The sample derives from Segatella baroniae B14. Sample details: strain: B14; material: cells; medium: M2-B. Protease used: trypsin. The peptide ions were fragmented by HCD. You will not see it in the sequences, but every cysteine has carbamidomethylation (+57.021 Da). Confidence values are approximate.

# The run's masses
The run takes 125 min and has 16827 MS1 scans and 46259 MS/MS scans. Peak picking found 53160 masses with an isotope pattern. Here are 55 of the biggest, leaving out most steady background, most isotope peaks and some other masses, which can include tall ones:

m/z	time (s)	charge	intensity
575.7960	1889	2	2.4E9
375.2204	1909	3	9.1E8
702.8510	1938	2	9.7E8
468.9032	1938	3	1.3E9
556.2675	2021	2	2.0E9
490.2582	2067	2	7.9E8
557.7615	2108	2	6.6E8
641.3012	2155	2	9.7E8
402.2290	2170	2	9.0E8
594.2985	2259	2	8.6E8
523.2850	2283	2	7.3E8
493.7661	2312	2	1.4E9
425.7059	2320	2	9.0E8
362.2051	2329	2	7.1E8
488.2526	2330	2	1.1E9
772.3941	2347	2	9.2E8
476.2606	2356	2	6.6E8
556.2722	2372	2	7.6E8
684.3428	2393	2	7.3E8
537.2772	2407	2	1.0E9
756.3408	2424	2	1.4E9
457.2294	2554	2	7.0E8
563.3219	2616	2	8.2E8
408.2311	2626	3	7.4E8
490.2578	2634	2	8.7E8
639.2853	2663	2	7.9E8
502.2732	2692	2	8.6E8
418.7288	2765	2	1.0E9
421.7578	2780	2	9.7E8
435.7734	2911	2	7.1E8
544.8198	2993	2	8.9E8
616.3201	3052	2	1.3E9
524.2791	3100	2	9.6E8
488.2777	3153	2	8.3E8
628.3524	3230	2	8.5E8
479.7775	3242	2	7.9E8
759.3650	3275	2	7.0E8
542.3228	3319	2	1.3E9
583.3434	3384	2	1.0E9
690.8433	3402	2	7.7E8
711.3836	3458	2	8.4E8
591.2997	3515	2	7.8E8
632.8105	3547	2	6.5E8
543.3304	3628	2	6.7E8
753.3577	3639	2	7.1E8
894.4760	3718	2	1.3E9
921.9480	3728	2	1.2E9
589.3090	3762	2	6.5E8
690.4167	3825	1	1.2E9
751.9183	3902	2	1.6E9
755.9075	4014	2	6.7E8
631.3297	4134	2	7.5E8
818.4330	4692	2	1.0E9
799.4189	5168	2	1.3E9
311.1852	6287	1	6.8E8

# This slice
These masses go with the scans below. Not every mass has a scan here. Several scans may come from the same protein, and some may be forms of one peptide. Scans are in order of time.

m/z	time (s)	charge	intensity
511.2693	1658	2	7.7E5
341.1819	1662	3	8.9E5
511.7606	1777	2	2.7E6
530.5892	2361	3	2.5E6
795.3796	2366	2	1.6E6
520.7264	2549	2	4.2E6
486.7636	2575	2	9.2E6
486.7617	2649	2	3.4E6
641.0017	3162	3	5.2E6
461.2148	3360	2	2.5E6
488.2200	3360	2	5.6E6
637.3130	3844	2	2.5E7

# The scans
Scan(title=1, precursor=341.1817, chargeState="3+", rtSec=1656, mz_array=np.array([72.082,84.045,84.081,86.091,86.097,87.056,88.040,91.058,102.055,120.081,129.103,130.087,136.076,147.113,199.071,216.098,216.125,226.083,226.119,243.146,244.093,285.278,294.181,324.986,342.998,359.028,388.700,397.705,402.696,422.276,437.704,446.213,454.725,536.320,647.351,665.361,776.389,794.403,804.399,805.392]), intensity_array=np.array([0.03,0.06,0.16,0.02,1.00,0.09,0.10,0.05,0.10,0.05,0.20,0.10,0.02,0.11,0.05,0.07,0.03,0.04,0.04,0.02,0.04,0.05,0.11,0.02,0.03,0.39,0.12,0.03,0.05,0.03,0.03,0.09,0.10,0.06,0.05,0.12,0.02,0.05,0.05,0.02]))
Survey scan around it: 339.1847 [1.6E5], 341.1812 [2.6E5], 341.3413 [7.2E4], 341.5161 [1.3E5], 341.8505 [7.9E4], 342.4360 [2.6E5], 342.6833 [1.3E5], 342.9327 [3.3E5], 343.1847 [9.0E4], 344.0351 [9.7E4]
Match: INEENKFK
Posterior probability: 99%
Alternative assignments: -
Protein: Outer membrane protein (PBR_0332, D8DXY3, Segatella baroniae)
Assignments: 84.045 -> imm E-H2O, 84.081 -> imm K-NH3, 86.097 -> imm L/I, 87.056 -> imm N, 102.055 -> imm E, 120.081 -> imm F, 129.103 -> y(1)-H2O, 130.087 -> y(1)-NH3, 147.113 -> y(1), 216.098 -> internal NE-CO, 226.083 -> internal NE-H2O, 243.146 -> internal NK, 244.093 -> internal NE, 294.181 -> y(2), 388.700 -> y(6)-H2O++, 397.705 -> y(6)++, 422.276 -> y(3), 446.213 -> y(7)-NH3++, 454.725 -> y(7)++, 536.320 -> y(4), 647.351 -> y(5)-H2O, 665.361 -> y(5), 776.389 -> y(6)-H2O, 794.403 -> y(6)

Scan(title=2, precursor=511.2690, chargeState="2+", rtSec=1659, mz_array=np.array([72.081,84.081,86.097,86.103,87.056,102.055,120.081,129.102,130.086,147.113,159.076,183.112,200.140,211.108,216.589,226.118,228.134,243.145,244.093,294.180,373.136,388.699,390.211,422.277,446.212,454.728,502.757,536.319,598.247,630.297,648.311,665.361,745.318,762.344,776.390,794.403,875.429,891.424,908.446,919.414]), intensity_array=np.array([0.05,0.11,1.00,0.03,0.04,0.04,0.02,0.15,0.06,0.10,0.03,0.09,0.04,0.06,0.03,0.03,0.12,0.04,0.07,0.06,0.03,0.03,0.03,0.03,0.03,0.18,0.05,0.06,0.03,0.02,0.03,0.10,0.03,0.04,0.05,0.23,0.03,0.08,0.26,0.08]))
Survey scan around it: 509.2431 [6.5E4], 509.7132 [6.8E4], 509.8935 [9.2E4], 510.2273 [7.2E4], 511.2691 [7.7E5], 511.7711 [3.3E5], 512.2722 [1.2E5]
The same neutral mass as scan 1, in a different charge state and at about the same time. The peaks in common include that scan's y(1), y(2), y(3), y(4), y(5), y(6) and y(7)++.
Match: INEENKFK
Posterior probability: 99%
Alternative assignments: -
Protein: Outer membrane protein (PBR_0332, D8DXY3, Segatella baroniae)
Assignments: 84.081 -> imm K-NH3, 86.097 -> imm L/I, 87.056 -> imm N, 102.055 -> imm E, 120.081 -> imm F, 129.102 -> y(1)-H2O, 130.086 -> y(1)-NH3, 147.113 -> y(1), 200.140 -> a(2), 211.108 -> b(2)-NH3, 228.134 -> b(2), 243.145 -> internal NK, 244.093 -> internal NE, 294.180 -> y(2), 373.136 -> internal NEE, 388.699 -> y(6)-H2O++, 390.211 -> internal NKF, 422.277 -> y(3), 446.212 -> y(7)-NH3++, 454.728 -> y(7)++, 502.757 -> precursor-NH3++, 536.319 -> y(4), 665.361 -> y(5), 776.390 -> y(6)-H2O, 794.403 -> y(6), 875.429 -> b(7), 891.424 -> y(7)-NH3, 908.446 -> y(7)

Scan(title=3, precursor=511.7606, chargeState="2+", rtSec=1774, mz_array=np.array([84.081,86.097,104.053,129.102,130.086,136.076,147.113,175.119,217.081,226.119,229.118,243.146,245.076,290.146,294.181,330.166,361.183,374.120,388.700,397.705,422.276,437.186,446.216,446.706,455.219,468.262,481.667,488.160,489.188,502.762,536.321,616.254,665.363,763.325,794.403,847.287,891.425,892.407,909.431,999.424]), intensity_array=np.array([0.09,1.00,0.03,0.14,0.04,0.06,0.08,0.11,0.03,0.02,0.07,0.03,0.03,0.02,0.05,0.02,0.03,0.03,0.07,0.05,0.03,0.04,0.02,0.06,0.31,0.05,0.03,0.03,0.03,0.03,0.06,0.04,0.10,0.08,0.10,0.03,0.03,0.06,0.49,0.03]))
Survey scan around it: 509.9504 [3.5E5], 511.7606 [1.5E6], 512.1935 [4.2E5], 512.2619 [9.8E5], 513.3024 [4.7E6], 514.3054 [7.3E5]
Compared with scan 2, the neutral mass is about 0.98 Da heavier. Recurring here: scan 2's y(1), y(2), y(3), y(4), y(5) and y(6). Moved by the same mass, divided by the ion's charge: that scan's b(2) to 229.118, y(7) to 909.431, y(7)++ to 455.219.
Match: IN[Deamidated]EENKFK
Posterior probability: 99%
Alternative assignments: -
Protein: Outer membrane protein (PBR_0332, D8DXY3, Segatella baroniae)
Assignments: 84.081 -> imm K-NH3, 86.097 -> imm L/I, 129.102 -> y(1)-H2O, 130.086 -> y(1)-NH3, 147.113 -> y(1), 217.081 -> internal N[Deamidated]E-CO, 229.118 -> b(2), 243.146 -> internal NK, 245.076 -> internal N[Deamidated]E, 294.181 -> y(2), 330.166 -> a(3), 374.120 -> internal N[Deamidated]EE, 388.700 -> y(6)-H2O++, 397.705 -> y(6)++, 422.276 -> y(3), 446.216 -> y(7)-H2O++, 446.706 -> y(7)-NH3++, 455.219 -> y(7)++, 488.160 -> internal N[Deamidated]EEN, 536.321 -> y(4), 665.363 -> y(5), 794.403 -> y(6), 891.425 -> y(7)-H2O, 892.407 -> y(7)-NH3, 909.431 -> y(7)

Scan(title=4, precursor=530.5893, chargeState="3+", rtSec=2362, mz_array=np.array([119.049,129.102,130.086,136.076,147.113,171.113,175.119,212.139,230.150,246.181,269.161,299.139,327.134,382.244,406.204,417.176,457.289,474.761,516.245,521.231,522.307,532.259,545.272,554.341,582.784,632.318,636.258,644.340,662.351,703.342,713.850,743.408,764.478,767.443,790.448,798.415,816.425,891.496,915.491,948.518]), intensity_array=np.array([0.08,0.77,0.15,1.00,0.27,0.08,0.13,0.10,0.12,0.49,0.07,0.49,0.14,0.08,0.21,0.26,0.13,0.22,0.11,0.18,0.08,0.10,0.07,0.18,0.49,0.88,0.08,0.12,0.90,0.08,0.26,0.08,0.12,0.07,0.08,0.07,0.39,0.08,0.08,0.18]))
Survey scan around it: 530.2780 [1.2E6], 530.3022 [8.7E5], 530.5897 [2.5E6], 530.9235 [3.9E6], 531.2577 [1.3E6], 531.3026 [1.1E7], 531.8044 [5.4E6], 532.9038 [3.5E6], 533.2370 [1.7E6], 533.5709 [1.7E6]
Match: YYVTATVRDDGSSR
Posterior probability: 99%
Alternative assignments: -
Protein: Outer membrane protein (PBR_0332, D8DXY3, Segatella baroniae)
Assignments: 136.076 -> imm Y, 175.119 -> y(1), 299.139 -> a(2), 327.134 -> b(2), 406.204 -> y(4), 521.231 -> y(5), 532.259 -> y(10)++, 582.784 -> y(11)++, 632.318 -> y(12)++, 636.258 -> y(6), 713.850 -> y(13)++
Another precursor seems to contribute: IGTKPGFDVK (2+), giving 147.113 -> y(1), 171.113 -> b(2), 246.181 -> y(2), 662.351 -> y(6), 790.448 -> y(7), 816.425 -> b(8), 891.496 -> y(8), 915.491 -> b(9), 948.518 -> y(9)

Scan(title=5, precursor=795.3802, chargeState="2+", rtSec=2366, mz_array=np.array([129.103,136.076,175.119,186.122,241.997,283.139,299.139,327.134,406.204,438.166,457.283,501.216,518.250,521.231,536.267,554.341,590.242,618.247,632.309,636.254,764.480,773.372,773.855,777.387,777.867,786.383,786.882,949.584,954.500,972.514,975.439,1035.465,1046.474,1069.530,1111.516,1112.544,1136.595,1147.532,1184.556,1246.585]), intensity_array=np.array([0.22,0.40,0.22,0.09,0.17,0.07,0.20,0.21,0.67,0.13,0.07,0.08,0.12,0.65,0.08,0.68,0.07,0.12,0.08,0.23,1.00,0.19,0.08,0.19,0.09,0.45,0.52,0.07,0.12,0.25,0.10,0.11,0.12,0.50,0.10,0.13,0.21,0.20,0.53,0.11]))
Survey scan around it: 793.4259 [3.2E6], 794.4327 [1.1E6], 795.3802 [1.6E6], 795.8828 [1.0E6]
Same neutral mass as scan 4, at another charge and at about the same time. Shared peaks include scan 4's b(2), y(1), y(4), y(5), y(6) and y(12)++.
Match: YYVTATVRDDGSSR
Posterior probability: 90%
Alternative assignments: -
Protein: Outer membrane protein (PBR_0332, D8DXY3, Segatella baroniae)
Assignments: 136.076 -> imm Y, 175.119 -> y(1), 299.139 -> a(2), 327.134 -> b(2), 406.204 -> y(4), 521.231 -> y(5), 618.247 -> y(6)-H2O, 632.309 -> y(12)++, 636.254 -> y(6), 786.383 -> precursor-H2O++, 786.882 -> precursor-H2O++ iso1, 954.500 -> b(8), 975.439 -> y(9)-NH3, 1046.474 -> y(10)-NH3, 1069.530 -> b(9), 1147.532 -> y(11)-NH3, 1184.556 -> b(10), 1246.585 -> y(12)-NH3

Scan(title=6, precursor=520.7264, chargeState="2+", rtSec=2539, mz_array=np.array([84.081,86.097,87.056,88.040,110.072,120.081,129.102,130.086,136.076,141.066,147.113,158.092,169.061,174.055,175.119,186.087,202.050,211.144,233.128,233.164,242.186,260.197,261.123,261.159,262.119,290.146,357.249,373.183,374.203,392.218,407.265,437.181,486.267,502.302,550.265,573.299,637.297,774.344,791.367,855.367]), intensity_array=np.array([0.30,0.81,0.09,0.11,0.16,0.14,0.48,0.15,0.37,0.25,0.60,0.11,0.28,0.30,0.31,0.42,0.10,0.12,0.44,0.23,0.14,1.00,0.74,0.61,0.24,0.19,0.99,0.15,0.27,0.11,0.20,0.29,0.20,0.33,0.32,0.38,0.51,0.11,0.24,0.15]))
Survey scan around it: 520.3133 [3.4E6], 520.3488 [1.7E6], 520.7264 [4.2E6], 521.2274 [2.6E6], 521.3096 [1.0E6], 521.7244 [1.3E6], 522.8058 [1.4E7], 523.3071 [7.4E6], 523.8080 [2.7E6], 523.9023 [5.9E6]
Match: ANW[Dioxidation]SLM[Oxidation]DR
Posterior probability: 90%
Alternative assignments: -
Protein: Outer membrane protein (PBR_0332, D8DXY3, Segatella baroniae)
Assignments: 86.097 -> imm L/I, 87.056 -> imm N, 88.040 -> imm D, 158.092 -> a(2), 169.061 -> b(2)-NH3, 175.119 -> y(1), 186.087 -> b(2), 290.146 -> y(2), 373.183 -> y(3)-CH4SO, 437.181 -> y(3), 486.267 -> y(4)-CH4SO, 550.265 -> y(4), 573.299 -> y(5)-CH4SO, 637.297 -> y(5), 791.367 -> y(6)-CH4SO, 855.367 -> y(6)

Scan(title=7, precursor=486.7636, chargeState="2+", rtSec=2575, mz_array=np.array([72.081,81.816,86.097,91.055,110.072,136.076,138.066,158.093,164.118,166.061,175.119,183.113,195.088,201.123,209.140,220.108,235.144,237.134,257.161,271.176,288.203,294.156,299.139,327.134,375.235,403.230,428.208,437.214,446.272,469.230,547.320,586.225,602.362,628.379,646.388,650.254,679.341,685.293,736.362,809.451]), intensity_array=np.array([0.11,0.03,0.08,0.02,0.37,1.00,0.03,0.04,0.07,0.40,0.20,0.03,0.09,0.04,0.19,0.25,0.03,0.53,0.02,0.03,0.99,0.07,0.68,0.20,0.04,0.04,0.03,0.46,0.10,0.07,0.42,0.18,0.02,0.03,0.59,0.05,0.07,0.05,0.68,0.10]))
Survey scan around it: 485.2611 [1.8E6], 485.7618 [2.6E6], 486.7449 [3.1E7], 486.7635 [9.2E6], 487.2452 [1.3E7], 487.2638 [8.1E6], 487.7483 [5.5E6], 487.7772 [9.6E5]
Match: YYVTATVR
Posterior probability: 90%
Alternative assignments: -
Protein: Outer membrane protein (PBR_0332, D8DXY3, Segatella baroniae)
Assignments: 72.081 -> imm V, 136.076 -> imm Y, 158.093 -> y(1)-NH3, 175.119 -> y(1), 183.113 -> internal VT-H2O, 201.123 -> internal VT, 257.161 -> y(2)-NH3, 299.139 -> a(2), 327.134 -> b(2), 375.235 -> y(3), 446.272 -> y(4), 547.320 -> y(5), 628.379 -> y(6)-H2O, 646.388 -> y(6), 809.451 -> y(7)
Another precursor seems to contribute: VHGFEDLR (2+), giving 237.134 -> b(2), 288.203 -> y(2), 294.156 -> b(3), 403.230 -> y(3), 679.341 -> y(5), 685.293 -> b(6), 736.362 -> y(6)

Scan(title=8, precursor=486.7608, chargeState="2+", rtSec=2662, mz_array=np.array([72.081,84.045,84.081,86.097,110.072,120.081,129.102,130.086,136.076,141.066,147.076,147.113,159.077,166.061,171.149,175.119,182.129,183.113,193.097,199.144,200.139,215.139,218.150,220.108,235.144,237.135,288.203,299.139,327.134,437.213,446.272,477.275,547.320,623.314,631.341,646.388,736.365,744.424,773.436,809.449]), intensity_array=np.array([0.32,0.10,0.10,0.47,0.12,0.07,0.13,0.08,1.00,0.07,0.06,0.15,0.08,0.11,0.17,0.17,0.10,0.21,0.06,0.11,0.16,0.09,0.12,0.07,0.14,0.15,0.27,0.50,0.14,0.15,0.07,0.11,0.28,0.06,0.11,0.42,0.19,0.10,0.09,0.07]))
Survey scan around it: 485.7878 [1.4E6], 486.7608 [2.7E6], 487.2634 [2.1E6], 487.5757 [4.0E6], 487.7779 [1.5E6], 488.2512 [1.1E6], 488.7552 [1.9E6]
The same precursor as scan 7. The peaks in common include that scan's b(2), y(1), y(4), y(5), y(6) and y(7).
Match: YYVTATVR
Posterior probability: 99%
Alternative assignments: -
Protein: Outer membrane protein (PBR_0332, D8DXY3, Segatella baroniae)
Assignments: 72.081 -> imm V, 136.076 -> imm Y, 175.119 -> y(1), 299.139 -> a(2), 327.134 -> b(2), 446.272 -> y(4), 547.320 -> y(5), 646.388 -> y(6), 809.449 -> y(7)

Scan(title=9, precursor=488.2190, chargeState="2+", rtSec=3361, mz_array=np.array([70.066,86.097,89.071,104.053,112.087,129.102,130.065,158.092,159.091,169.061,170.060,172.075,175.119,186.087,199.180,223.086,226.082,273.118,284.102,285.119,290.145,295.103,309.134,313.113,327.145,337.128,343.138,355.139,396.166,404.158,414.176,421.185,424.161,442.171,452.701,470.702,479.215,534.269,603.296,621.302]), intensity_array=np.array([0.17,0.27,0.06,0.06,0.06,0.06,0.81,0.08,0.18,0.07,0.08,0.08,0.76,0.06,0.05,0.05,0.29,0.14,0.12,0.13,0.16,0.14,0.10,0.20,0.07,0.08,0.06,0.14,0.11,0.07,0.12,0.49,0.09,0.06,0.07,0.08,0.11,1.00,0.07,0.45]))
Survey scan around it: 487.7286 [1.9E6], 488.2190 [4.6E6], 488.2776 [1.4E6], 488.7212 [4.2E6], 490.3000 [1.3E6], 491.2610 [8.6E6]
Match: AN[Ammonia-loss]WSLMDR
Posterior probability: 65%
Alternative assignments: anything else (confidence 35%)
Protein: Outer membrane protein (PBR_0332, D8DXY3, Segatella baroniae), if the peptide is right
Assignments: 86.097 -> imm L/I, 104.053 -> imm M, 112.087 -> imm R-NH3, 158.092 -> y(1)-NH3, 159.091 -> imm W, 169.061 -> b(2), 175.119 -> y(1), 273.118 -> y(2)-NH3, 284.102 -> internal N[Ammonia-loss]W, 290.145 -> y(2), 327.145 -> a(3), 337.128 -> b(3)-H2O, 355.139 -> b(3), 404.158 -> y(3)-NH3, 414.176 -> a(4), 421.185 -> y(3), 424.161 -> b(4)-H2O, 442.171 -> b(4), 452.701 -> y(7)++, 479.215 -> precursor-H2O++, 534.269 -> y(4), 603.296 -> y(5)-H2O, 621.302 -> y(5)

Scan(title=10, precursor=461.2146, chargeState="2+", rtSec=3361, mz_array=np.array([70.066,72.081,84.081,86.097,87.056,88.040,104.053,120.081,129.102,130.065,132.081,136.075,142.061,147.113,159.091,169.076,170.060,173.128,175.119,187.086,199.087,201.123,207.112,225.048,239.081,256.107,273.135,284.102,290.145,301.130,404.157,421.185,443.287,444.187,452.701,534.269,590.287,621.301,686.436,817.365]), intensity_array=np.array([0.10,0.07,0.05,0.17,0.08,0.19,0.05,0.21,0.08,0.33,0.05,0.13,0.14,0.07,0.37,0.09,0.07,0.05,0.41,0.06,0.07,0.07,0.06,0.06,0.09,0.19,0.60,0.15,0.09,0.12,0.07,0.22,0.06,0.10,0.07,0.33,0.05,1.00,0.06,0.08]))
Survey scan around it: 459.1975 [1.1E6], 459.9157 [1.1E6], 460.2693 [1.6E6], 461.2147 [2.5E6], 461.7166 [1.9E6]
Match: NWSLMDR
Posterior probability: 99%
Alternative assignments: -
Protein: Outer membrane protein (PBR_0332, D8DXY3, Segatella baroniae)
Assignments: 86.097 -> imm L/I, 87.056 -> a(1), 88.040 -> imm D, 104.053 -> imm M, 159.091 -> imm W, 173.128 -> internal SL-CO, 175.119 -> y(1), 201.123 -> internal SL, 273.135 -> a(2), 284.102 -> b(2)-NH3, 290.145 -> y(2), 301.130 -> b(2), 404.157 -> y(3)-NH3, 421.185 -> y(3), 452.701 -> precursor-NH3++, 534.269 -> y(4), 621.301 -> y(5)

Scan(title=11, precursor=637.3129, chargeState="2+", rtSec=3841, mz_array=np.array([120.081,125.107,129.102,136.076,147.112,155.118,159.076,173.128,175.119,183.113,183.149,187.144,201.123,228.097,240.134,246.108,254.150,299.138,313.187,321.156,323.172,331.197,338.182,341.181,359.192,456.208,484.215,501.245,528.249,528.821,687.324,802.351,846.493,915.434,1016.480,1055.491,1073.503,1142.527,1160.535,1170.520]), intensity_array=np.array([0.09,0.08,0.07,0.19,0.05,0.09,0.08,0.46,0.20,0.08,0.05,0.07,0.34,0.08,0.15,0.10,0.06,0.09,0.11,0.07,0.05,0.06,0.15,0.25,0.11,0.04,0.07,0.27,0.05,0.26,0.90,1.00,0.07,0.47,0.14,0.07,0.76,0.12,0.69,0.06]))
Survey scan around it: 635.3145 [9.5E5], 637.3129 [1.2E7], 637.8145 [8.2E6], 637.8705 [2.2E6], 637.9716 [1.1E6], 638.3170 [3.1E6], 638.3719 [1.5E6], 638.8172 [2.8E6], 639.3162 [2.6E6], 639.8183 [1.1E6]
Match: LSGTIDWYYR
Posterior probability: 99%
Alternative assignments: -
Protein: Outer membrane protein (PBR_0332, D8DXY3, Segatella baroniae)
Assignments: 136.076 -> imm Y, 159.076 -> internal GT, 173.128 -> a(2), 175.119 -> y(1), 183.113 -> b(2)-H2O, 201.123 -> b(2), 228.097 -> internal SGT-H2O, 240.134 -> b(3)-H2O, 246.108 -> internal SGT, 321.156 -> y(2)-NH3, 331.197 -> a(4), 338.182 -> y(2), 341.181 -> b(4)-H2O, 359.192 -> b(4), 484.215 -> y(3)-NH3, 501.245 -> y(3), 528.249 -> y(8)-H2O++, 687.324 -> y(4), 802.351 -> y(5), 915.434 -> y(6), 1016.480 -> y(7), 1055.491 -> y(8)-H2O, 1073.503 -> y(8), 1142.527 -> y(9)-H2O, 1160.535 -> y(9)

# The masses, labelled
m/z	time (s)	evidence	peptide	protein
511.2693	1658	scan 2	INEENKFK	Outer membrane protein (D8DXY3)
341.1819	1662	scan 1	INEENKFK	Outer membrane protein (D8DXY3)
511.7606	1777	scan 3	IN[Deamidated]EENKFK	Outer membrane protein (D8DXY3)
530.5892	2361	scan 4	YYVTATVRDDGSSR	Outer membrane protein (D8DXY3)
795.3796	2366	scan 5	YYVTATVRDDGSSR	Outer membrane protein (D8DXY3)
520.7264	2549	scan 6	ANW[Dioxidation]SLM[Oxidation]DR	Outer membrane protein (D8DXY3)
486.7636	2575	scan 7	YYVTATVR	Outer membrane protein (D8DXY3)
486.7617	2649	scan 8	YYVTATVR	Outer membrane protein (D8DXY3)
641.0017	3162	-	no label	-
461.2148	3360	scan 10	NWSLMDR	Outer membrane protein (D8DXY3)
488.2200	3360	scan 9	AN[Ammonia-loss]WSLMDR (uncertain)	Outer membrane protein (D8DXY3), if the peptide is right
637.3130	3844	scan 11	LSGTIDWYYR	Outer membrane protein (D8DXY3)

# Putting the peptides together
- Scans 1, 2, 3, 4, 5, 6, 7, 8, 10 and 11: 6 peptides of Outer membrane protein (PBR_0332, D8DXY3, Segatella baroniae). These scans cover residues 601-622, 639-646 and 727-736 of its 1030 residues. Scan 9 may belong here too.